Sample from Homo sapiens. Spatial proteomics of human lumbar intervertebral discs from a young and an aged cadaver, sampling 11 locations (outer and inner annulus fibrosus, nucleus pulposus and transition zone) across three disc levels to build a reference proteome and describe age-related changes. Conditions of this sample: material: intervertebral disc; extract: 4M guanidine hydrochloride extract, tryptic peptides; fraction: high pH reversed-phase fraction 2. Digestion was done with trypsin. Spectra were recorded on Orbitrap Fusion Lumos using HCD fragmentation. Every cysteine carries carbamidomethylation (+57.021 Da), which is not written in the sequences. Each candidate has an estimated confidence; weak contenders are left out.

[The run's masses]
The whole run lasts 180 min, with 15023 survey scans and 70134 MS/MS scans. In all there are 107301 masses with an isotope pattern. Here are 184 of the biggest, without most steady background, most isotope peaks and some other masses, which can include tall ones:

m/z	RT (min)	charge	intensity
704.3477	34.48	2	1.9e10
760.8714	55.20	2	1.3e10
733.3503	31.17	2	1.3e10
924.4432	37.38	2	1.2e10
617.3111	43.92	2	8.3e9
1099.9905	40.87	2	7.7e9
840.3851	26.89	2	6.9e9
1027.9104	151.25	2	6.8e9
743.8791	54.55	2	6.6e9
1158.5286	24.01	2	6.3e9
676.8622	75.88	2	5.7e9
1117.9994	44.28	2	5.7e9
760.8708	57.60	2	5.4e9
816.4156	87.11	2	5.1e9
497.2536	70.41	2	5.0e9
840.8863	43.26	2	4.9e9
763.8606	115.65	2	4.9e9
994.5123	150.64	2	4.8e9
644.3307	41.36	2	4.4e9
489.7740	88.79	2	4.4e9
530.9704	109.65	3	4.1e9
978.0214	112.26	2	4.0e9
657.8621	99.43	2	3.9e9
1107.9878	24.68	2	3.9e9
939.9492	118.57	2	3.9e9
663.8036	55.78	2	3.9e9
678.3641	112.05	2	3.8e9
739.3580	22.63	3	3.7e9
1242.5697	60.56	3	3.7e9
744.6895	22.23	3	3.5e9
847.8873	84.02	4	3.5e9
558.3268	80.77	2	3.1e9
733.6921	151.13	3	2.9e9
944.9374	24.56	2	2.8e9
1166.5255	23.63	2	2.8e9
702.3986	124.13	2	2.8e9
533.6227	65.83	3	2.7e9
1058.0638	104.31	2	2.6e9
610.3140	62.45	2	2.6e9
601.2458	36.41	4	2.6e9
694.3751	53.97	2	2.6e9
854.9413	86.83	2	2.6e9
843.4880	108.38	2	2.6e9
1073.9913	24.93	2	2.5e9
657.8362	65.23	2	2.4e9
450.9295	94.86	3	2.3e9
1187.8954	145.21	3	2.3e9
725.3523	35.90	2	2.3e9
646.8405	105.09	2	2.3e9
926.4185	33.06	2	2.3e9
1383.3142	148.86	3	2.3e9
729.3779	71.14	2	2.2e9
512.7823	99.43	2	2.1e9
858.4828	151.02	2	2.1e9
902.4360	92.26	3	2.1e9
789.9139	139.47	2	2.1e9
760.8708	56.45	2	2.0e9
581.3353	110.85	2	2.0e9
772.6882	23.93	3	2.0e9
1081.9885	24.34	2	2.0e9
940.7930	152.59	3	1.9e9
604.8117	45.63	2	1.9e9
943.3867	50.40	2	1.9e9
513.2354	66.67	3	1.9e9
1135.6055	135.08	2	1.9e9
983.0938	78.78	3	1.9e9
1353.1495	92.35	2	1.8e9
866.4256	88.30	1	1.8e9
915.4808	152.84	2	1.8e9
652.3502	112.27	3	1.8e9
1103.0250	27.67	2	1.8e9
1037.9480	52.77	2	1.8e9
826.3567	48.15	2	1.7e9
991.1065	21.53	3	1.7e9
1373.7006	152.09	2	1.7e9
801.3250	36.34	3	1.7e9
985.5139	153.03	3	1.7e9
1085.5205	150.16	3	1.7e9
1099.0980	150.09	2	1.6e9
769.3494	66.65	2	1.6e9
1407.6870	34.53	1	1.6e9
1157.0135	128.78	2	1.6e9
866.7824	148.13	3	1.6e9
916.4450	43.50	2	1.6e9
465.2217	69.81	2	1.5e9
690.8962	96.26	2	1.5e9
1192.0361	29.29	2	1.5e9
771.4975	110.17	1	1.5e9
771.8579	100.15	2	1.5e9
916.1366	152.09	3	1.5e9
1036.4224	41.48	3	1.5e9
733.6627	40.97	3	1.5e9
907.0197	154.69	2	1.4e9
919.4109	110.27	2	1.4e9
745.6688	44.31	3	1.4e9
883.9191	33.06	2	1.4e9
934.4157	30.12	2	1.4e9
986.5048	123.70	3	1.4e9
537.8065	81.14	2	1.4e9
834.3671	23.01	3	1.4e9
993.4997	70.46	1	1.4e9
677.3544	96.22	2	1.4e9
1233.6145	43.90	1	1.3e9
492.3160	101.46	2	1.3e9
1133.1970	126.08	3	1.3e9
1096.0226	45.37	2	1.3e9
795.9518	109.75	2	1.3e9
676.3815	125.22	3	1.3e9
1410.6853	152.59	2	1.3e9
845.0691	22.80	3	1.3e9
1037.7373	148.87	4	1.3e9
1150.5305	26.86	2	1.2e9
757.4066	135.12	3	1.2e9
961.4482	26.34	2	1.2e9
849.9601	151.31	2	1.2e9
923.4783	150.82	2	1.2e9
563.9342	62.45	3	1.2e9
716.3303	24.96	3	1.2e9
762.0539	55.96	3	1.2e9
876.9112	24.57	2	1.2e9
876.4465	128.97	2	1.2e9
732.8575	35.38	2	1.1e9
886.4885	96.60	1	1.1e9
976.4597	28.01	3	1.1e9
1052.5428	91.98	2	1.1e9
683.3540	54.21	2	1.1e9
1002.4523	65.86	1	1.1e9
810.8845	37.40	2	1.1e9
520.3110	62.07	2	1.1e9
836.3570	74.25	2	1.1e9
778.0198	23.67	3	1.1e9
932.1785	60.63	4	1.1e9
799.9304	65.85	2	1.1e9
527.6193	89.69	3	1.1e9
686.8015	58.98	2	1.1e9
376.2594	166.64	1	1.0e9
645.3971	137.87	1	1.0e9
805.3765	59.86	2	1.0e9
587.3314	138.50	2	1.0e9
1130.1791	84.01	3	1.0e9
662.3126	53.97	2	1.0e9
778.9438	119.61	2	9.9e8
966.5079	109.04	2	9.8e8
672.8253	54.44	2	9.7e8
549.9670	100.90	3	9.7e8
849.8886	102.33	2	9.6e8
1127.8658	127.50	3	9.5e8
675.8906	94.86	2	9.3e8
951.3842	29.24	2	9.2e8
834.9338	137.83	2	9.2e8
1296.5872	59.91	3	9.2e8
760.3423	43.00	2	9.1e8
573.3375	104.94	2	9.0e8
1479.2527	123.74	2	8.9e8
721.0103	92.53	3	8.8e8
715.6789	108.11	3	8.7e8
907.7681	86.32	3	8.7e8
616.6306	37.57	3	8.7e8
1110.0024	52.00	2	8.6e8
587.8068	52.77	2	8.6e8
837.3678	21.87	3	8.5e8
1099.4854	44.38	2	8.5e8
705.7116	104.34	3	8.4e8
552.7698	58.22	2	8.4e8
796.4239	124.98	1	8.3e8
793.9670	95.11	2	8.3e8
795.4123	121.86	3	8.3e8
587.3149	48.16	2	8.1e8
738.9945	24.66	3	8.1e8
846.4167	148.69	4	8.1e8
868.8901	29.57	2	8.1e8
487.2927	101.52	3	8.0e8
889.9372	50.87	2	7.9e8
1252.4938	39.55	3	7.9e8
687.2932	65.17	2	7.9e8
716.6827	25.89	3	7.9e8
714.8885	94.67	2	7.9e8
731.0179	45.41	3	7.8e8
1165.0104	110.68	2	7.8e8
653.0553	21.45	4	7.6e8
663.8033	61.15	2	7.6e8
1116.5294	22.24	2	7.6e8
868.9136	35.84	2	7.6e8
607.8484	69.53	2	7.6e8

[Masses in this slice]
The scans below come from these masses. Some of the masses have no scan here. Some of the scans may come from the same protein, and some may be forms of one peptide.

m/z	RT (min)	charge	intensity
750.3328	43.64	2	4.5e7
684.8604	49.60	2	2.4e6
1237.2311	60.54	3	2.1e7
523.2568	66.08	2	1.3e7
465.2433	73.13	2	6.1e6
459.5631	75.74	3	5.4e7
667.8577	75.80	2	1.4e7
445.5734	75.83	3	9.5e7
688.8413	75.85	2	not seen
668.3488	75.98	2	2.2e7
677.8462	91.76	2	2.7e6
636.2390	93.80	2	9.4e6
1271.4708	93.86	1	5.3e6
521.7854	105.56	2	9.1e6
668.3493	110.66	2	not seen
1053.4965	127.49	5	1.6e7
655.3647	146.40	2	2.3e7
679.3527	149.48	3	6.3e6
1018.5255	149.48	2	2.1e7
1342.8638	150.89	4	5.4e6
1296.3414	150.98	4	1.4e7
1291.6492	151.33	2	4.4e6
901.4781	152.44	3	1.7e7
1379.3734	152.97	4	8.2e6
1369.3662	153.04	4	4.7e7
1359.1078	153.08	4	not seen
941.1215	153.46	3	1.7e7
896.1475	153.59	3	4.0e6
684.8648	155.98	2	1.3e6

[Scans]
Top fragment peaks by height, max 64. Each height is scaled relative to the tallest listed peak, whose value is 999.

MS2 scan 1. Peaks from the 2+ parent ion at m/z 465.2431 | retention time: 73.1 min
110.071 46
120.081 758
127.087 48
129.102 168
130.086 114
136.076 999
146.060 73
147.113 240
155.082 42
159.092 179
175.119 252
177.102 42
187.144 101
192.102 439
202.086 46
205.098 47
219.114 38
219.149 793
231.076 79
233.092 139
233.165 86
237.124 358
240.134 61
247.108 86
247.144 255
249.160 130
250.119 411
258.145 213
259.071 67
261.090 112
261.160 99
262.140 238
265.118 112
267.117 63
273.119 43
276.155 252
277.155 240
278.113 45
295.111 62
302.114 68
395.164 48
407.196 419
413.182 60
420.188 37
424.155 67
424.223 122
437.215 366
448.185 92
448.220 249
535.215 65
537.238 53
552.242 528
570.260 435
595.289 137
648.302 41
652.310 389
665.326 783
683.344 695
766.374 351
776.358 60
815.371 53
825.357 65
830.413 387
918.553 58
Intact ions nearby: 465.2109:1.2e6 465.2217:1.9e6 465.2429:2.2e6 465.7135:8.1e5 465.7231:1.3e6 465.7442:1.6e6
Peak annotations: 147.113 y1 +K; 276.155 y2 +E; 407.196 y3 +M; 570.260 y4 +Y; 683.344 y5 +L; 830.413 y6 +F; 247.144 b2 +VF; 129.102 y1-H2O; 130.086 y1-NH3; 258.145 y2-H2O; 219.149 a2; 233.165 internal FL-CO; 249.160 internal LY-CO; 261.090 internal ME; 261.160 internal FL; 267.117 internal YM-CO; 277.155 internal LY; 295.111 internal YM; 424.155 internal YME; 424.223 internal FLY; 537.238 internal LYME; 120.081 immonium F; 136.076 immonium Y
Match: VFLYMEK, confident, 99%
Source protein: Prolargin (PRELP, P51888)

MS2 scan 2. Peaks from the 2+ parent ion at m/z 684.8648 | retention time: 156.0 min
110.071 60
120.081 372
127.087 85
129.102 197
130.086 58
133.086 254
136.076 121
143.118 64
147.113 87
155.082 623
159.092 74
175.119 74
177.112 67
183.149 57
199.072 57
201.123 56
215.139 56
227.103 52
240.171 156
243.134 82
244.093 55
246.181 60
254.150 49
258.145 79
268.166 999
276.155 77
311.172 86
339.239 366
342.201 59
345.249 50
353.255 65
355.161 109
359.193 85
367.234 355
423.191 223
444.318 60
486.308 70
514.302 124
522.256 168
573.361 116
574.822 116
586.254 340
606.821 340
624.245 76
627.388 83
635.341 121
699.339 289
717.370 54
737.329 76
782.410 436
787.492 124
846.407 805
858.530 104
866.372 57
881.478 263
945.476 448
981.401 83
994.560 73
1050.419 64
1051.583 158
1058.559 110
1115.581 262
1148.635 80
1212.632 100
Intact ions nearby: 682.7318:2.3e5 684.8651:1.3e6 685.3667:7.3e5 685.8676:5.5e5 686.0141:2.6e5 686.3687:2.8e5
Peak annotations: 147.113 y1 +K; 276.155 y2 +E; 423.191 y3 +M[Oxidation]; 586.254 y4 +Y; 699.339 y5 +L; 846.407 y6 +F; 945.476 y7 +V; 1058.559 y8 +L; 1115.581 y9 +G; 1212.632 y10 +P; 606.821 y10^2+; 254.150 b2 +[Carbamyl]-LP; 311.172 b3 +G; 130.086 y1-NH3; 258.145 y2-H2O; 359.193 y3-CH4SO; 522.256 y4-CH4SO; 635.341 y5-CH4SO; 782.410 y6-CH4SO; 881.478 y7-CH4SO; 994.560 y8-CH4SO; 1051.583 y9-CH4SO; 1148.635 y10-CH4SO; 574.822 y10-CH4SO^2+; 129.102 a1; 268.166 internal PGL; 367.234 internal PGLV; 514.302 internal PGLVF; 627.388 internal PGLVFL; 120.081 immonium F; 136.076 immonium Y
Match: [Carbamyl]-LPGLVFLYM[Oxidation]EK, fairly confident, 85%; or another sequence or form, doubtful, 15%
Source protein: Prolargin (PRELP, P51888)

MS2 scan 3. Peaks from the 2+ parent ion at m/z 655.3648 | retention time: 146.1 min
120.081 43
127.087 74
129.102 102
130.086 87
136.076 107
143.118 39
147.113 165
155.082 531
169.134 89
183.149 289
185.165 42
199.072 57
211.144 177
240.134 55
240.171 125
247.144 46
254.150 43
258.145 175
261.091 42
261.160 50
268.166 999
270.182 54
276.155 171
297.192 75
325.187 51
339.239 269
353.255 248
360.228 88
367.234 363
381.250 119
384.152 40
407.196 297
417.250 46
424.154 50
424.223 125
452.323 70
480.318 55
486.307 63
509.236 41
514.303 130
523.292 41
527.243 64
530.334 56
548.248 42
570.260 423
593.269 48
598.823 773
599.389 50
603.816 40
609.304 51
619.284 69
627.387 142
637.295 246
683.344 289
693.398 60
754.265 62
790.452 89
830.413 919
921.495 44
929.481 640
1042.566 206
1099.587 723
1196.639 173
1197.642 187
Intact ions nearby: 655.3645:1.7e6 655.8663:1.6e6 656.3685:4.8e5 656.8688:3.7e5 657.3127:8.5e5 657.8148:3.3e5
Relative to scan 1, this peptide measures about 380.24 Da heavier. The peaks in common include scan 1's y1, y2, y3, y4, y5 and y6. Shifted by that mass: scan 1's b2 to 627.387 (b6 here).
Peak annotations: 147.113 y1 +K; 276.155 y2 +E; 407.196 y3 +M; 570.260 y4 +Y; 683.344 y5 +L; 830.413 y6 +F; 929.481 y7 +V; 1042.566 y8 +L; 1099.587 y9 +G; 1196.639 y10 +P; 598.823 y10^2+; 211.144 b2 +LP; 268.166 b3 +G; 381.250 b4 +L; 480.318 b5 +V; 627.387 b6 +F; 129.102 y1-H2O; 130.086 y1-NH3; 258.145 y2-H2O; 183.149 a2; 240.171 a3; 353.255 a4; 452.323 a5; 599.389 a6; 127.087 internal PG-CO; 155.082 internal PG; 247.144 internal VF; 261.091 internal ME; 261.160 internal FL; 270.182 internal GLV; 360.228 internal LVF; 367.234 internal PGLV; 417.250 internal GLVF; 424.154 internal YME; 424.223 internal FLY; 514.303 internal PGLVF; 523.292 internal VFLY; 120.081 immonium F; 136.076 immonium Y; 1197.642 y10 13C
Match: LPGLVFLYMEK, confident, 99%
Source protein: Prolargin (PRELP, P51888)

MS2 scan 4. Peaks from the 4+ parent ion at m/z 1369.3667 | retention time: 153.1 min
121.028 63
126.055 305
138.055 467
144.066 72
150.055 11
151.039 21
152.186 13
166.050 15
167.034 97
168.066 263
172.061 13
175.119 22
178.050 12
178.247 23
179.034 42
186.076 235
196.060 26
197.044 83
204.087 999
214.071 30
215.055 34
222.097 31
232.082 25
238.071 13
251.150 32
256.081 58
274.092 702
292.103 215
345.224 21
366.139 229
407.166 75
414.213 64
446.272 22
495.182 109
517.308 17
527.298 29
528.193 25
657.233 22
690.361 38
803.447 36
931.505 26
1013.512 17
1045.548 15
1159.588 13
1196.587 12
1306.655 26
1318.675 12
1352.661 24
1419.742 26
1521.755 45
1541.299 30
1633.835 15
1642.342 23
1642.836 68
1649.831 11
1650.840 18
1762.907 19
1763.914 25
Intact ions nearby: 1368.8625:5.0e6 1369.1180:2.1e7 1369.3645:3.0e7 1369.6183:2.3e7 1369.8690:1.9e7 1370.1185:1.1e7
Peak annotations: no ion series assigned
Match: no confident match

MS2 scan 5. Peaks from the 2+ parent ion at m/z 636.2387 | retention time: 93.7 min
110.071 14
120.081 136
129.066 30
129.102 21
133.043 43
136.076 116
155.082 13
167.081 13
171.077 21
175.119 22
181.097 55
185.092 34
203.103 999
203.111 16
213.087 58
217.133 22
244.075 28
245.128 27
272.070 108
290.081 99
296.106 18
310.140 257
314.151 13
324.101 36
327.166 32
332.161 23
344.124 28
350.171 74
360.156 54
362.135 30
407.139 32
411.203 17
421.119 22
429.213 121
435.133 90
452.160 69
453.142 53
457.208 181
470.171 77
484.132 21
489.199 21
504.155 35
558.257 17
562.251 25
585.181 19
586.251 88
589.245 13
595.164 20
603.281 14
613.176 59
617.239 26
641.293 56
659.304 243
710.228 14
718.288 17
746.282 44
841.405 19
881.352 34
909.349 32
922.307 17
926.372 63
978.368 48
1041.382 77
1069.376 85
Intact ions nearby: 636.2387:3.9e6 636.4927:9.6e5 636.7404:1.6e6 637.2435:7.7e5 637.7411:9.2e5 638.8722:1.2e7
Peak annotations: 203.103 y2 +PS; 350.171 y3 +F; 562.251 y5 +PD; 659.304 y6 +P; 290.081 b2 +EC; 453.142 b3 +Y; 613.176 b4 +C; 710.228 b5 +P; 922.307 b7 +PD; 1069.376 b8 +F; 185.092 y2-H2O; 332.161 y3-H2O; 641.293 y6-H2O; 272.070 b2-H2O; 435.133 b3-H2O; 595.164 b4-H2O; 585.181 a4; 1041.382 a8; 213.087 internal PD; 217.133 internal FP-CO; 245.128 internal FP; 296.106 internal CY-CO; 310.140 internal PPD; 324.101 internal CY; 360.156 internal PDF; 457.208 internal PPDF; 470.171 internal CPPD; 484.132 internal CYC; 120.081 immonium F; 133.043 immonium C(cam); 136.076 immonium Y
Match: ECYCPPDFPS, confident, 99%
Source protein: Prolargin (PRELP, P51888)

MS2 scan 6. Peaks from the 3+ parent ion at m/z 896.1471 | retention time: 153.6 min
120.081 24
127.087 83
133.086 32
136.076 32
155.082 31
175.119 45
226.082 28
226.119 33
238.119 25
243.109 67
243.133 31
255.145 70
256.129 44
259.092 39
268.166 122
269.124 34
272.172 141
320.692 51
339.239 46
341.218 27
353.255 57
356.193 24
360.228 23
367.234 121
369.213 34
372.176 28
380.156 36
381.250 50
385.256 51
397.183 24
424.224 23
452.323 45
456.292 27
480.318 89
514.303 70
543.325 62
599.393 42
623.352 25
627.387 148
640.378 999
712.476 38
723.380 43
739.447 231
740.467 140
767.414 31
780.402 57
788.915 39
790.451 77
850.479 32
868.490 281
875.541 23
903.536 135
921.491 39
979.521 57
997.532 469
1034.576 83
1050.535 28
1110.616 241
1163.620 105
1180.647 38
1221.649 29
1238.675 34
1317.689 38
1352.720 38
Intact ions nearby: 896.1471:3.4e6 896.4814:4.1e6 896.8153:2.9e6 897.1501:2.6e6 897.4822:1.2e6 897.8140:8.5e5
Peak annotations: no ion series assigned
Match: unidentified

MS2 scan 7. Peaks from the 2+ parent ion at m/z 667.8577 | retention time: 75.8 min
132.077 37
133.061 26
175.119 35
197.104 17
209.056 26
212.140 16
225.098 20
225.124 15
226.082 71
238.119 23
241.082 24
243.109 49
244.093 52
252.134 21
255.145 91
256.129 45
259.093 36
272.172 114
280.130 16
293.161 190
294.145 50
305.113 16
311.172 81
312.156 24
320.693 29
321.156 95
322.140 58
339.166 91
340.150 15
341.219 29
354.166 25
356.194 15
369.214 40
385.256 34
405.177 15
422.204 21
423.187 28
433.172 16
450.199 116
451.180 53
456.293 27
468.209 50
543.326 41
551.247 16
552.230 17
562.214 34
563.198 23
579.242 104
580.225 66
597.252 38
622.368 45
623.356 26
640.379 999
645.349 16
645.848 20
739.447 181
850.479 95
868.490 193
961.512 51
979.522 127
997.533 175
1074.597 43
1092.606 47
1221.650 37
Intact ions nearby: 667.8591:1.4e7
Peak annotations: 175.119 y1 +R; 272.172 y2 +P; 385.256 y3 +L; 456.293 y4 +A; 543.326 y5 +S; 640.379 y6 +P; 320.693 y6^2+; 739.447 y7 +V; 868.490 y8 +E; 979.522 y9 +E[Dehydrated]; 1092.606 y10 +L; 243.109 b2 +NQ; 356.194 b3 +L; 255.145 y2-NH3; 622.368 y6-H2O; 623.356 y6-NH3; 850.479 y8-H2O; 961.512 y9-H2O; 1074.597 y10-H2O; 225.098 b2-H2O; 226.082 b2-NH3; 339.166 b3-NH3; 450.199 b4-NH3; 579.242 b5-NH3; 225.124 internal LE[Dehydrated]; 238.119 internal PSA-H2O; 241.082 internal E[Dehydrated]E; 256.129 internal PSA; 322.140 internal E[Dehydrated]EV-H2O; 340.150 internal E[Dehydrated]EV; 354.166 internal LE[Dehydrated]E; 369.214 internal PSAL
Match: NQLE[Dehydrated]EVPSALPR, fairly confident, 85%; or another sequence or form, doubtful, 15%
Source protein: Prolargin (PRELP, P51888)

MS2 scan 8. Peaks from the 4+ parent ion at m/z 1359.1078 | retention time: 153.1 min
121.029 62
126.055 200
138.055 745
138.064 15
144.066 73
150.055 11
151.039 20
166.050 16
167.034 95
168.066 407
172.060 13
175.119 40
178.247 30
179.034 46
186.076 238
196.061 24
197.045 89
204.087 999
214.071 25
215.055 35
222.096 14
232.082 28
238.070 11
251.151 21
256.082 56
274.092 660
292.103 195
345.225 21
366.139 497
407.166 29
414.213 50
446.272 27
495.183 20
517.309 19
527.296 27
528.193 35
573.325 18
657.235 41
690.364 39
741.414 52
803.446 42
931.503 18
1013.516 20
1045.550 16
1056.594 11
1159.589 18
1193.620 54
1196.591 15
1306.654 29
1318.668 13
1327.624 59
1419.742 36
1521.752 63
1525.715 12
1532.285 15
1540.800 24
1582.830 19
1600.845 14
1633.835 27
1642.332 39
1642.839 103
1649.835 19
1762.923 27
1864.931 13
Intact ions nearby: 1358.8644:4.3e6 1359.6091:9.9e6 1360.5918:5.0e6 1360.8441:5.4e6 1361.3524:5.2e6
Peak annotations: 175.119 y1 +R; 345.225 y3 +GL; 446.272 y4 +T; 517.309 y5 +A; 1318.668 y12; 251.151 b2 +IH; 414.213 b3 +Y; 527.296 b4 +L; 690.364 b5 +Y; 803.446 b6 +L; 931.503 b7 +Q; 1045.550 b8 +N; 1159.589 b9 +N; 1306.654 b10 +F; 1419.742 b11 +I; 1649.835 b13 +TE; 1762.923 b14 +L; 138.055 HexNAc fragment oxonium; 144.066 HexNAc fragment oxonium; 168.066 HexNAc-2H2O oxonium; 186.076 HexNAc-H2O oxonium; 204.087 HexNAc oxonium; 366.139 HexHexNAc oxonium; 528.193 Hex2HexNAc oxonium; 1540.800 Y0^2+; 1642.332 Y1^2+; 1642.839 Y1^2+ 13C
Match: IHYLYLQNNFITELPVESFQNATGLR carrying about 2353 Da of N-glycan of unsettled composition, fairly confident, 90%
Source protein: Prolargin (PRELP, P51888)

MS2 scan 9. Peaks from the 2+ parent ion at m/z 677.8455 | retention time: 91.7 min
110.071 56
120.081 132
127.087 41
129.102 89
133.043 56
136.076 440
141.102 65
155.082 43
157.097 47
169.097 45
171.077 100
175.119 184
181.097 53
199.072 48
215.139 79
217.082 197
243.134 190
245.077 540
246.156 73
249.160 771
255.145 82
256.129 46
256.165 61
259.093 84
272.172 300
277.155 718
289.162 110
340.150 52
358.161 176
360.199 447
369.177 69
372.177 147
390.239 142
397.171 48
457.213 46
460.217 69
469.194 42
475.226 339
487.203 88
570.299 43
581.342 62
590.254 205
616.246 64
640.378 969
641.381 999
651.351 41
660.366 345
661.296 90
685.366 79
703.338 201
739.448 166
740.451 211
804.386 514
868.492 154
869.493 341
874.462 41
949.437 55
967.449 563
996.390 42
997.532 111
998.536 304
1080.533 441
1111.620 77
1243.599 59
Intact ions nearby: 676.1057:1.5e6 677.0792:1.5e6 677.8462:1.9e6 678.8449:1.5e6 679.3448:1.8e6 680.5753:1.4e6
Relative to scan 7, the neutral mass is about 19.98 Da heavier. The peaks in common include that scan's y1, y2, y6, y7 and y8.
Peak annotations: 175.119 y1 +R; 272.172 y2 +P; 640.378 y6; 739.448 y7 +V; 868.492 y8 +E; 997.532 y9 +E; 245.077 b2 +N[Deamidated]Q[Deamidated]; 358.161 b3 +L; 487.203 b4 +E; 616.246 b5 +E; 255.145 y2-NH3; 340.150 b3-H2O; 469.194 b4-H2O; 217.082 a2; 256.129 internal PSA; 372.177 internal Q[Deamidated]LE
Match: N[Deamidated]Q[Deamidated]LEEVPSALPR, confident, 99%
Source protein: Prolargin (PRELP, P51888)

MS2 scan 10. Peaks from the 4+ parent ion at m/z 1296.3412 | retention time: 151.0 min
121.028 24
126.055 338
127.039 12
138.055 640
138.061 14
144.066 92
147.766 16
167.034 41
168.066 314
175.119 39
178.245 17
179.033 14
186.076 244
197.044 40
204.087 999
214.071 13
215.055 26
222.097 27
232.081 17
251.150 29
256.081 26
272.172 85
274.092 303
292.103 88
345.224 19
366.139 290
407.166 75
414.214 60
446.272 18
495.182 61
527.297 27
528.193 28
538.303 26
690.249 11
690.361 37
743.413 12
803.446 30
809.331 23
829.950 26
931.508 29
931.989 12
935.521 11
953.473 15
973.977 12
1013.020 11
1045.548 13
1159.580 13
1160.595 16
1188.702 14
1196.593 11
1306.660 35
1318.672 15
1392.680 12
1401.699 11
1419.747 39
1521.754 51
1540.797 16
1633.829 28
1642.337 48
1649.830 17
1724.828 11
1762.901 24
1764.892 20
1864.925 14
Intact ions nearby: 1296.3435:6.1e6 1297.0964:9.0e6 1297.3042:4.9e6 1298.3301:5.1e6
Peak annotations: 175.119 y1 +R; 345.224 y3 +GL; 446.272 y4 +T; 1318.672 y12; 251.150 b2 +IH; 414.214 b3 +Y; 527.297 b4 +L; 690.361 b5 +Y; 803.446 b6 +L; 931.508 b7 +Q; 1045.548 b8 +N; 1159.580 b9 +N; 1306.660 b10 +F; 1419.747 b11 +I; 1649.830 b13 +TE; 1762.901 b14 +L; 138.055 HexNAc fragment oxonium; 144.066 HexNAc fragment oxonium; 168.066 HexNAc-2H2O oxonium; 186.076 HexNAc-H2O oxonium; 204.087 HexNAc oxonium; 366.139 HexHexNAc oxonium; 528.193 Hex2HexNAc oxonium; 953.473 Y4^4+; 1540.797 Y0^2+; 1642.337 Y1^2+
Match: IHYLYLQNNFITELPVESFQNATGLR, glycosylated (about 2102 Da of glycan, composition uncertain), fairly confident, 90%
Source protein: Prolargin (PRELP, P51888)

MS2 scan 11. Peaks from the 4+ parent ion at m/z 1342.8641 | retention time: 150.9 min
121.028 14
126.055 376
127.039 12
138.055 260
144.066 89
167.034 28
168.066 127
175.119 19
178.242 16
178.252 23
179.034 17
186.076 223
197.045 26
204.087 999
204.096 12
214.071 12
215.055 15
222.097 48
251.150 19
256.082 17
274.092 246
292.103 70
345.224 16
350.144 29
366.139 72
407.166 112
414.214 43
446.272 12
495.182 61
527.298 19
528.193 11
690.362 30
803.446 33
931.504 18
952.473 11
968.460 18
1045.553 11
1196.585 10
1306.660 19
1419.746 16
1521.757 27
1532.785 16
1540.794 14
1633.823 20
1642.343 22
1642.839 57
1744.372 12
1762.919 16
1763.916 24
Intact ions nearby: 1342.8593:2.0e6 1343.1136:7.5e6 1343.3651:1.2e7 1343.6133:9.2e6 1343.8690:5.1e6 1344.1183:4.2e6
Peak annotations: 175.119 y1 +R; 345.224 y3 +GL; 446.272 y4 +T; 251.150 b2 +IH; 414.214 b3 +Y; 527.298 b4 +L; 690.362 b5 +Y; 803.446 b6 +L; 931.504 b7 +Q; 1045.553 b8 +N; 1306.660 b10 +NF; 1419.746 b11 +I; 1762.919 b14 +TEL; 138.055 HexNAc fragment oxonium; 144.066 HexNAc fragment oxonium; 168.066 HexNAc-2H2O oxonium; 186.076 HexNAc-H2O oxonium; 204.087 HexNAc oxonium; 274.092 NeuAc-H2O oxonium; 292.103 NeuAc oxonium; 366.139 HexHexNAc oxonium; 528.193 Hex2HexNAc oxonium; 1540.794 Y0^2+; 1642.343 Y1^2+; 1642.839 Y1^2+ 13C; 1763.916 b14 13C
Match: IHYLYLQNNFITELPVESFQNATGLR plus an N-glycan near 2288 Da; its composition is open, fairly confident, 90%
Source protein: Prolargin (PRELP, P51888)

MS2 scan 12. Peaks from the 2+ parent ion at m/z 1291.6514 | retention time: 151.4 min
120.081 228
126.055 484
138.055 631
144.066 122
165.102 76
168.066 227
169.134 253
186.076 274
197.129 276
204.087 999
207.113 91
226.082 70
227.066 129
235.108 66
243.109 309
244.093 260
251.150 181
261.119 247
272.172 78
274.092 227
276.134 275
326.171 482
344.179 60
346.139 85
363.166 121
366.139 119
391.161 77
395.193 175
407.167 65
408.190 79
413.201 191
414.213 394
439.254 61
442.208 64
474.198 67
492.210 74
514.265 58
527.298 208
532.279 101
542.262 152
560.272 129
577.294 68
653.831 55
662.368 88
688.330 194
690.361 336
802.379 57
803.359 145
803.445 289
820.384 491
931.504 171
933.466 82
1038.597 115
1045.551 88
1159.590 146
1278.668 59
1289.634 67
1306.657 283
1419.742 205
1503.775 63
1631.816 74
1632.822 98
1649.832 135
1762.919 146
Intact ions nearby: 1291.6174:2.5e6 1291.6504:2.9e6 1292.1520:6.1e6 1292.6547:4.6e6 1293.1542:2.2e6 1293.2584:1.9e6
Peak annotations: 261.119 y2 +QN; 408.190 y3 +F; 820.384 y7; 933.466 y8 +L; 251.150 b2 +IH; 414.213 b3 +Y; 527.298 b4 +L; 690.361 b5 +Y; 803.445 b6 +L; 931.504 b7 +Q; 1045.551 b8 +N; 1159.590 b9 +N; 1306.657 b10 +F; 653.831 b10^2+; 1419.742 b11 +I; 1649.832 b13 +TE; 1762.919 b14 +L; 243.109 y2-H2O; 244.093 y2-NH3; 391.161 y3-NH3; 802.379 y7-H2O; 803.359 y7-NH3; 1289.634 b10-NH3; 1503.775 b12-NH3; 1631.816 b13-H2O; 662.368 a5; 1278.668 a10; 326.171 internal PVE; 344.179 internal ITE; 363.166 internal SFQ; 413.201 internal PVES; 439.254 internal ELPV; 492.210 internal ESFQ; 560.272 internal PVESF; 688.330 internal PVESFQ; 120.081 immonium F; 1632.822 b13-H2O 13C
Match: IHYLYLQNNFITELPVESFQN, confident, 99%
Source protein: Prolargin (PRELP, P51888)

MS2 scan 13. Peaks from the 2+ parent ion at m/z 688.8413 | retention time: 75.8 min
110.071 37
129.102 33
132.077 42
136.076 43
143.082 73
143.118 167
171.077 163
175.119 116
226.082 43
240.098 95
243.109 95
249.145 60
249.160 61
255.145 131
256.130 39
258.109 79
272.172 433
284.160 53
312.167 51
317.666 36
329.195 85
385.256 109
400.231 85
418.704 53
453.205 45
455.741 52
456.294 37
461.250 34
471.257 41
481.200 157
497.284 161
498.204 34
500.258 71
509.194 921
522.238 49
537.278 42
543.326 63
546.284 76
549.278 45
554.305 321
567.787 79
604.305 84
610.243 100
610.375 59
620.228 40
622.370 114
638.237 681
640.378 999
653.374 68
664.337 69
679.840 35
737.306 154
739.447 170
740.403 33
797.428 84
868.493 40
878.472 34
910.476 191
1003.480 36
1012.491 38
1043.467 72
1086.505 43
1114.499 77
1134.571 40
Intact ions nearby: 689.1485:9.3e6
Relative to scan 9, this peptide measures about 21.99 Da heavier. The peaks in common include that scan's y1, y2, y6, y7 and y8. Moved by the same mass: scan 9's b4 to 509.194, b5 to 638.237.
Peak annotations: 175.119 y1 +R; 272.172 y2 +P; 385.256 y3 +L; 456.294 y4 +A; 543.326 y5 +S; 640.378 y6 +P; 739.447 y7 +V; 868.493 y8 +E; 1134.571 y10 +LE[Cation:Al]; 567.787 y10^2+; 243.109 b2 +NQ; 509.194 b4 +LE[Cation:Al]; 638.237 b5 +E; 737.306 b6 +V; 255.145 y2-NH3; 622.370 y6-H2O; 1003.480 y9-H2O; 226.082 b2-NH3; 620.228 b5-H2O; 481.200 a4; 610.243 a5; 679.840 p-H2O^2+; 256.130 internal PSA; 284.160 internal VPS
Match: NQLEEVPSALPR and an aluminium ion in place of three protons (+23.958 Da), position not fixed by the fragments, fairly confident, 90%
Source protein: Prolargin (PRELP, P51888)

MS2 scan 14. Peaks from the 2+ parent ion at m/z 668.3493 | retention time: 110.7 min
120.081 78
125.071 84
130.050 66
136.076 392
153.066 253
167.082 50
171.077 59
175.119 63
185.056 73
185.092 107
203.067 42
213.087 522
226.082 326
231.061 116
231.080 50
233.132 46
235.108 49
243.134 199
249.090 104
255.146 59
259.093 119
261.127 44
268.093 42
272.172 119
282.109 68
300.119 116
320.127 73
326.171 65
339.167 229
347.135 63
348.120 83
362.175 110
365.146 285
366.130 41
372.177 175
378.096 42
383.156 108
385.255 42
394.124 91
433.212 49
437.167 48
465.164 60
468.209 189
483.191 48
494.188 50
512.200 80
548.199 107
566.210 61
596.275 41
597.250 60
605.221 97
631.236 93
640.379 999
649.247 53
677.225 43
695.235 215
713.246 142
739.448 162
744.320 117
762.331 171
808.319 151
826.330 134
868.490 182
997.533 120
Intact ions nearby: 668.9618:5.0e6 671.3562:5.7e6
Peak annotations: 175.119 y1 +R; 272.172 y2 +P; 385.255 y3 +L; 640.379 y6 +PSA; 739.448 y7 +V; 868.490 y8 +E; 997.533 y9 +E; 226.082 b2 +N[Ammonia-loss]Q; 339.167 b3 +L; 468.209 b4 +E; 597.250 b5 +E; 255.146 y2-NH3; 326.171 internal EVP; 372.177 internal LEE
Match: N[Ammonia-loss]QLEEVPSALPR, tentative, 50%; or NQ[Ammonia-loss]LEEVPSALPR, doubtful, 25%; or another sequence or form, doubtful, 25%
Source protein: Prolargin (PRELP, P51888), if the peptide is right

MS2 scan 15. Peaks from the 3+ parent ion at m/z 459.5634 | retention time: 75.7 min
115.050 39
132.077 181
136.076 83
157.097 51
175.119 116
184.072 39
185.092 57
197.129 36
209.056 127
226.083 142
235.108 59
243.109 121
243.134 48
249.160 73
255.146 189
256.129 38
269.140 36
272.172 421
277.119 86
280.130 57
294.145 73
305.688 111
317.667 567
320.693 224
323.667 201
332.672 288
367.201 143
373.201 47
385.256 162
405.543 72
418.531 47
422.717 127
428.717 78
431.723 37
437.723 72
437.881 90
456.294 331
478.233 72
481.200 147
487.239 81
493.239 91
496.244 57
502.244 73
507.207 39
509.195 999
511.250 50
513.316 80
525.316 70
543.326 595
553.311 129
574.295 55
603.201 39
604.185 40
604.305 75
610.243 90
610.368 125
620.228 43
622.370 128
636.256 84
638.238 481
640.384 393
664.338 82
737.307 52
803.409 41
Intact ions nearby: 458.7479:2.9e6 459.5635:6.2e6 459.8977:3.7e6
The same neutral mass as scan 13, in a different charge state and at about the same time. Recurring here: that scan's b5, b6, y1, y2, y3, y4, y5 and y6.
Peak annotations: 175.119 y1 +R; 272.172 y2 +P; 385.256 y3 +L; 456.294 y4 +A; 543.326 y5 +S; 640.384 y6 +P; 320.693 y6^2+; 511.250 y9^2+ +E[Cation:Al]EV; 243.109 b2 +NQ; 509.195 b4 +LE[Cation:Al]; 638.238 b5 +E; 737.307 b6 +V; 255.146 y2-NH3; 525.316 y5-H2O; 622.370 y6-H2O; 502.244 y9-H2O^2+; 226.083 b2-NH3; 620.228 b5-H2O; 481.200 a4; 610.243 a5; 157.097 internal PS-CO; 185.092 internal PS; 197.129 internal VP; 256.129 internal PSA
Match: NQLEEVPSALPR and an aluminium ion in place of three protons (+23.958 Da), position not fixed by the fragments, fairly confident, 90%
Source protein: Prolargin (PRELP, P51888)

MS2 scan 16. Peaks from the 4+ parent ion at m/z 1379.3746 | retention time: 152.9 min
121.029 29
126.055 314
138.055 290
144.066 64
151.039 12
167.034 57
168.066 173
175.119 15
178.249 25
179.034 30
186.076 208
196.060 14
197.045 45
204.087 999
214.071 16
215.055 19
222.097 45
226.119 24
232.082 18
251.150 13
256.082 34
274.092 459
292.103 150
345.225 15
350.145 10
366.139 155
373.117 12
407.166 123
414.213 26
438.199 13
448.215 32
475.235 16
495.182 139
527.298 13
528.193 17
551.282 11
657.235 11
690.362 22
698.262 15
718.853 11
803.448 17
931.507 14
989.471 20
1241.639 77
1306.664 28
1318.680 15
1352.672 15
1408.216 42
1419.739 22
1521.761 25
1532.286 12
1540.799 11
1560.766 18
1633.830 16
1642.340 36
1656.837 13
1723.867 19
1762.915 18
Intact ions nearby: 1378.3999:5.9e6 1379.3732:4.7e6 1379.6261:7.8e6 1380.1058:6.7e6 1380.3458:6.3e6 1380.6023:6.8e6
Peak annotations: 175.119 y1 +R; 345.225 y3 +GL; 1318.680 y12; 251.150 b2 +IH; 414.213 b3 +Y; 527.298 b4 +L; 690.362 b5 +Y; 803.448 b6 +L; 931.507 b7 +Q; 1306.664 b10 +NNF; 1419.739 b11 +I; 1762.915 b14 +TEL; 138.055 HexNAc fragment oxonium; 144.066 HexNAc fragment oxonium; 168.066 HexNAc-2H2O oxonium; 186.076 HexNAc-H2O oxonium; 204.087 HexNAc oxonium; 274.092 NeuAc-H2O oxonium; 292.103 NeuAc oxonium; 366.139 HexHexNAc oxonium; 528.193 Hex2HexNAc oxonium; 657.235 HexHexNAcNeuAc oxonium; 1540.799 Y0^2+; 1642.340 Y1^2+
Match: IHYLYLQNNFITELPVESFQNATGLR plus an N-glycan near 2434 Da; its composition is open, fairly confident, 90%
Source protein: Prolargin (PRELP, P51888)

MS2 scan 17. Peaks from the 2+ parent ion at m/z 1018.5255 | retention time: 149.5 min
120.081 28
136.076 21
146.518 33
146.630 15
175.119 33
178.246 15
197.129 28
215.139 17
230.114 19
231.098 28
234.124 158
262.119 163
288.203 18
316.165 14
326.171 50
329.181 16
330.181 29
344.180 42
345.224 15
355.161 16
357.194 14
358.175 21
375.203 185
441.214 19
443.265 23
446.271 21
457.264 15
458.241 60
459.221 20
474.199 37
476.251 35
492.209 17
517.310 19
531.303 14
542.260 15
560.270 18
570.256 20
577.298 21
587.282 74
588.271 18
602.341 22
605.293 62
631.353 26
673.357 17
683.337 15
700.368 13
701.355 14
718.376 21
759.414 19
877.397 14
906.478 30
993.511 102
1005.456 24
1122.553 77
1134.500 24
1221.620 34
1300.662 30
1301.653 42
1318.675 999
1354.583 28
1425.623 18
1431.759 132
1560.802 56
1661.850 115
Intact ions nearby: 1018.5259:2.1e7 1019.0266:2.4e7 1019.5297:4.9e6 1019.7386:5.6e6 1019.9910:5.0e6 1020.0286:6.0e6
Peak annotations: 175.119 y1 +R; 288.203 y2 +L; 345.224 y3 +G; 446.271 y4 +T; 517.310 y5 +A; 631.353 y6 +N; 759.414 y7 +Q; 906.478 y8 +F; 993.511 y9 +S; 1122.553 y10 +E; 1221.620 y11 +V; 1318.675 y12 +P; 1431.759 y13 +L; 1560.802 y14 +E; 1661.850 y15 +T; 262.119 b2 +NF; 375.203 b3 +I; 476.251 b4 +T; 605.293 b5 +E; 718.376 b6 +L; 1300.662 y12-H2O; 1301.653 y12-NH3; 357.194 b3-H2O; 358.175 b3-NH3; 458.241 b4-H2O; 459.221 b4-NH3; 587.282 b5-H2O; 588.271 b5-NH3; 700.368 b6-H2O; 701.355 b6-NH3; 234.124 a2; 577.298 a5; 197.129 internal PV; 215.139 internal IT; 230.114 internal ATG; 231.098 internal TE; 326.171 internal PVE; 344.180 internal ITE; 457.264 internal ITEL; 492.209 internal ESFQ; 560.270 internal PVESF; 120.081 immonium F
Match: NFITELPVESFQNATGLR, confident, 99%
Source protein: Prolargin (PRELP, P51888)

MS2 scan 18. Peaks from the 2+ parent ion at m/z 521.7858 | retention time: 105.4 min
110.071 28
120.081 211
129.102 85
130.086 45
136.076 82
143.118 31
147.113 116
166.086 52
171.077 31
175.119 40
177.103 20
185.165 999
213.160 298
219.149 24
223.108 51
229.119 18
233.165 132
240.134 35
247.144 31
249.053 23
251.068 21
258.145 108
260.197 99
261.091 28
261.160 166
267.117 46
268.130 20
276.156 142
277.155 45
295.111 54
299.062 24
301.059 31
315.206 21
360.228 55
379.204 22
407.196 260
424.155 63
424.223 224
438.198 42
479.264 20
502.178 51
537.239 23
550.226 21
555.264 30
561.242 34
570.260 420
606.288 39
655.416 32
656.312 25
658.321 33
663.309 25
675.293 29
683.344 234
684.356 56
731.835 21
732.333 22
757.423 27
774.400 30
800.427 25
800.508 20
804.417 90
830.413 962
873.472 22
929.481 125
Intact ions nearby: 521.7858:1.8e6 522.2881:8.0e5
Relative to scan 1, the neutral mass is about 113.09 Da heavier. Shared peaks include that scan's y1, y2, y3, y4, y5 and y6. Shifted by that mass: that scan's b2 to 360.228 (b3 here).
Peak annotations: 147.113 y1 +K; 276.156 y2 +E; 407.196 y3 +M; 570.260 y4 +Y; 683.344 y5 +L; 830.413 y6 +F; 929.481 y7 +V; 213.160 b2 +LV; 360.228 b3 +F; 129.102 y1-H2O; 130.086 y1-NH3; 258.145 y2-H2O; 185.165 a2; 219.149 internal VF-CO; 233.165 internal FL-CO; 247.144 internal VF; 261.091 internal ME; 261.160 internal FL; 267.117 internal YM-CO; 277.155 internal LY; 295.111 internal YM; 424.155 internal YME; 424.223 internal FLY; 537.239 internal LYME; 555.264 internal FLYM; 120.081 immonium F; 136.076 immonium Y
Match: LVFLYMEK, confident, 99%
Source protein: Prolargin (PRELP, P51888)

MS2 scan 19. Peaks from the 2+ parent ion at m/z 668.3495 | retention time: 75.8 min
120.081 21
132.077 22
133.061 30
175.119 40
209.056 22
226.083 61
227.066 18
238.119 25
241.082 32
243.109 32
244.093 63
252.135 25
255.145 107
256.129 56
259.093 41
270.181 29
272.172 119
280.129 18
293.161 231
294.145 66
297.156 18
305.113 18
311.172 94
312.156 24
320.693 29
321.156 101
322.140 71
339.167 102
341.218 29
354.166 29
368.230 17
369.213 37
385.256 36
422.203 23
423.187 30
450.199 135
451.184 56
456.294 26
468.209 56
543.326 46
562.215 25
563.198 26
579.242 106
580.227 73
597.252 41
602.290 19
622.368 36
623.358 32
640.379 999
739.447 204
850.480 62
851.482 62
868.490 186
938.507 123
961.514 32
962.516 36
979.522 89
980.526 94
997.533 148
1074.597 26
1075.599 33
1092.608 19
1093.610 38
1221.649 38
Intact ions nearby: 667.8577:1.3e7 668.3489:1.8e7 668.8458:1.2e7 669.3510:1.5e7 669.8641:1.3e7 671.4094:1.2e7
Peak annotations: no ion series assigned
Match: no peptide assigned

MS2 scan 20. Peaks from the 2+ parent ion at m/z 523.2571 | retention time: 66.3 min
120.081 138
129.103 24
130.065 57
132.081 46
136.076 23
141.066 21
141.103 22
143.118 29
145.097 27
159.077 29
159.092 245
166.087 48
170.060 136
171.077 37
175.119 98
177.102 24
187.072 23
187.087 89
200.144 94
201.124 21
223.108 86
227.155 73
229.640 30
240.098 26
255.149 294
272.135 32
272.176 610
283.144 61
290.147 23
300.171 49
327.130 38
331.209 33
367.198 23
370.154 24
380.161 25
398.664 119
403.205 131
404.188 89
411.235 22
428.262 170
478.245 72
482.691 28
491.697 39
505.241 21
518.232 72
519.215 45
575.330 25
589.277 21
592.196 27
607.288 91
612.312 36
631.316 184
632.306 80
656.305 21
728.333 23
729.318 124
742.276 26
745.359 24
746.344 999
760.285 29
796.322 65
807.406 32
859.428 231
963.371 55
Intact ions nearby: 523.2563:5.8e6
Peak annotations: 175.119 y1 +R; 403.205 y3 +NN; 518.232 y4 +D; 631.316 y5 +L; 746.344 y6 +N[Deamidated]; 859.428 y7 +I; 300.171 b2 +WI; 272.135 y2-NH3; 728.333 y6-H2O; 729.318 y6-NH3; 272.176 a2; 159.092 immonium W
Match: WIN[Deamidated]LDNNR, fairly confident, 85%; or WINLDNN[Deamidated]R, doubtful, 10%
Source protein: Prolargin (PRELP, P51888)

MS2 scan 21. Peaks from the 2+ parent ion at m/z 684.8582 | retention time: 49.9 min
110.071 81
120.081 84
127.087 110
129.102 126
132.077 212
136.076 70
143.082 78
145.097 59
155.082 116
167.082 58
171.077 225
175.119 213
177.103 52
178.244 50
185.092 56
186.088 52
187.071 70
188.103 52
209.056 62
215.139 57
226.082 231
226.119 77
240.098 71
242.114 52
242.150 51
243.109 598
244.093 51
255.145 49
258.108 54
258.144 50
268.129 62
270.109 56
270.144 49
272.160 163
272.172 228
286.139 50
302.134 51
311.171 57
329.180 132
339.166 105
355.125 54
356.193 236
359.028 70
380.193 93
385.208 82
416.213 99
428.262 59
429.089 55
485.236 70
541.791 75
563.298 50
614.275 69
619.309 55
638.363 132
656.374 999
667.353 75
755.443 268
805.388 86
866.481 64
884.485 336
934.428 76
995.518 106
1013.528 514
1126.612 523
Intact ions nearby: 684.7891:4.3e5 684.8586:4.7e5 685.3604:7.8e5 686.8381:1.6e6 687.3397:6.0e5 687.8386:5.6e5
Against scan 13, this peptide measures about 7.97 Da lighter. Shared peaks include that scan's b2, y1 and y2. Shifted by that mass: scan 13's y10 to 1126.612.
Peak annotations: 175.119 y1 +R; 272.172 y2 +P; 656.374 y6; 755.443 y7 +V; 884.485 y8 +E; 1013.528 y9 +E; 1126.612 y10 +L; 243.109 b2 +NQ; 356.193 b3 +L; 485.236 b4 +E; 614.275 b5 +E; 255.145 y2-NH3; 638.363 y6-H2O; 866.481 y8-H2O; 995.518 y9-H2O; 226.082 b2-NH3; 339.166 b3-NH3; 242.150 internal QL; 272.160 internal SAL; 385.208 internal P[Oxidation]SAL
Match: NQLEEVP[Oxidation]SALPR, leaning, 70%; or another sequence or form, doubtful, 30%
Source protein: Prolargin (PRELP, P51888), if the peptide is right

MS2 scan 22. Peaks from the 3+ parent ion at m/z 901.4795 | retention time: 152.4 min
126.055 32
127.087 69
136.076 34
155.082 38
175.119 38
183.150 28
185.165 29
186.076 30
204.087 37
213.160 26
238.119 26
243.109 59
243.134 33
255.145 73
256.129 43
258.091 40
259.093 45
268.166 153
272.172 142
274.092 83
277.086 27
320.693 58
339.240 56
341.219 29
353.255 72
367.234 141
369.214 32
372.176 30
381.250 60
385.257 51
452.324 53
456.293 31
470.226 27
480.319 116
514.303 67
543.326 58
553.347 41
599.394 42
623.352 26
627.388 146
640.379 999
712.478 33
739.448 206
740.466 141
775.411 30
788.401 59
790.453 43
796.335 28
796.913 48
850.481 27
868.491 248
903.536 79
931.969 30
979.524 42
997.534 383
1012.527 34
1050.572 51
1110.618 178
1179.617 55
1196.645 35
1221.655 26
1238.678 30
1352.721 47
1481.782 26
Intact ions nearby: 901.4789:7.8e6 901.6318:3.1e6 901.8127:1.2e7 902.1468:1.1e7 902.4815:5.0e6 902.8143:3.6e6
Peak annotations: no ion series assigned
Match: no peptide assigned

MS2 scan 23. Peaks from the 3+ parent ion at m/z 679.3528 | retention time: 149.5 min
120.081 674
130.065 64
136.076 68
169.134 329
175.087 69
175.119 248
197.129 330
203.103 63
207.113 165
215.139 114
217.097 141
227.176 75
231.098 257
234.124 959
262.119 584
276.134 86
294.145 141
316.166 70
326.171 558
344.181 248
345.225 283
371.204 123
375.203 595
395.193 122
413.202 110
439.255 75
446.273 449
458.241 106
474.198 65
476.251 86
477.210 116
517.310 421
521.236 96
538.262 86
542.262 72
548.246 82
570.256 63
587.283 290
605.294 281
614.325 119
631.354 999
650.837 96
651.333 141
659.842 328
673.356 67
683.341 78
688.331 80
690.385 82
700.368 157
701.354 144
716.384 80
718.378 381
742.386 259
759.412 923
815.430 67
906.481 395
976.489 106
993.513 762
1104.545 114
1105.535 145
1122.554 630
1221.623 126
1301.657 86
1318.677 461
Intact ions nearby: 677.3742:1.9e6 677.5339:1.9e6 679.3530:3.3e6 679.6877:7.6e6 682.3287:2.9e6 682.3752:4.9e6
The same neutral mass as scan 17, in a different charge state and at about the same time. Shared peaks include scan 17's y5, y6, y7, y8, y9, y10, y11 and y12.
Peak annotations: 175.119 y1 +R; 345.225 y3 +GL; 446.273 y4 +T; 517.310 y5 +A; 631.354 y6 +N; 759.412 y7 +Q; 906.481 y8 +F; 993.513 y9 +S; 1122.554 y10 +E; 1221.623 y11 +V; 1318.677 y12 +P; 659.842 y12^2+; 716.384 y13^2+ +L; 262.119 b2 +NF; 375.203 b3 +I; 476.251 b4 +T; 605.294 b5 +E; 718.378 b6 +L; 815.430 b7 +P; 614.325 y6-NH3; 742.386 y7-NH3; 371.204 y7-H2O^2+; 976.489 y9-NH3; 1104.545 y10-H2O; 1105.535 y10-NH3; 1301.657 y12-NH3; 650.837 y12-H2O^2+; 651.333 y12-NH3^2+; 458.241 b4-H2O; 587.283 b5-H2O; 700.368 b6-H2O; 701.354 b6-NH3; 234.124 a2; 690.385 a6; 673.356 p-H2O^3+; 169.134 internal PV-CO; 197.129 internal PV; 203.103 internal TE-CO; 215.139 internal IT; 231.098 internal TE; 276.134 internal FQ; 326.171 internal PVE; 344.181 internal ITE; 413.202 internal PVES; 439.255 internal ELPV; 477.210 internal SFQN; 688.331 internal PVESFQ; 120.081 immonium F
Match: NFITELPVESFQNATGLR, confident, 99%
Source protein: Prolargin (PRELP, P51888)

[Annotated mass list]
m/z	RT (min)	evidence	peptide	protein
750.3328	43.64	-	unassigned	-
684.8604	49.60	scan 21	NQLEEVP[Oxidation]SALPR (uncertain)	PRELP, if the peptide is right
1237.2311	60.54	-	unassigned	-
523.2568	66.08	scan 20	WIN[Deamidated]LDNNR (site uncertain)	PRELP
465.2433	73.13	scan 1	VFLYMEK	PRELP
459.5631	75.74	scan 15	NQLEEVPSALPR plus an aluminium ion in place of three protons (+23.958 Da), site not determined	PRELP
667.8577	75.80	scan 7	NQLE[Dehydrated]EVPSALPR	PRELP
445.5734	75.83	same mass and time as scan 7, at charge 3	NQLE[Dehydrated]EVPSALPR	PRELP
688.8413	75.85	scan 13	NQLEEVPSALPR plus an aluminium ion in place of three protons (+23.958 Da), site not determined	PRELP
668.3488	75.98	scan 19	unassigned	-
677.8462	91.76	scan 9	N[Deamidated]Q[Deamidated]LEEVPSALPR	PRELP
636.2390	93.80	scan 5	ECYCPPDFPS	PRELP
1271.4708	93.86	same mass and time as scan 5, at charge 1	ECYCPPDFPS	PRELP
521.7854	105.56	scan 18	LVFLYMEK	PRELP
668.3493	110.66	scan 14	N[Ammonia-loss]QLEEVPSALPR (only a guess)	PRELP, if the peptide is right
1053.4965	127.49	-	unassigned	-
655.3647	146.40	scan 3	LPGLVFLYMEK	PRELP
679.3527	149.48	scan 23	NFITELPVESFQNATGLR	PRELP
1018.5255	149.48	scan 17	NFITELPVESFQNATGLR	PRELP
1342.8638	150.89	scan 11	IHYLYLQNNFITELPVESFQNATGLR plus an N-glycan near 2288 Da; its composition is open	PRELP
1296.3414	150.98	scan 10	IHYLYLQNNFITELPVESFQNATGLR, glycosylated (about 2102 Da of glycan, composition uncertain)	PRELP
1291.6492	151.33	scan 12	IHYLYLQNNFITELPVESFQN	PRELP
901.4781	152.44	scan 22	unassigned	-
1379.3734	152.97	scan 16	IHYLYLQNNFITELPVESFQNATGLR with an N-glycan of about 2434 Da, composition not settled	PRELP
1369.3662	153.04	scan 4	unassigned	-
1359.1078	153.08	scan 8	IHYLYLQNNFITELPVESFQNATGLR carrying about 2353 Da of N-glycan of unsettled composition	PRELP
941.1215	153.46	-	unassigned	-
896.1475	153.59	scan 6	unassigned	-
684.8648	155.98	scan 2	[Carbamyl]-LPGLVFLYM[Oxidation]EK	PRELP

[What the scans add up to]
- Scans 1, 2, 3, 5, 7, 8, 9, 10, 11, 12, 13, 15, 16, 17, 18, 20 and 23: 9 peptides of Prolargin (PRELP, P51888). These scans cover residues 76-85, 104-137 and 149-171 of its 382 residues. Scans 14 and 21 may belong here too.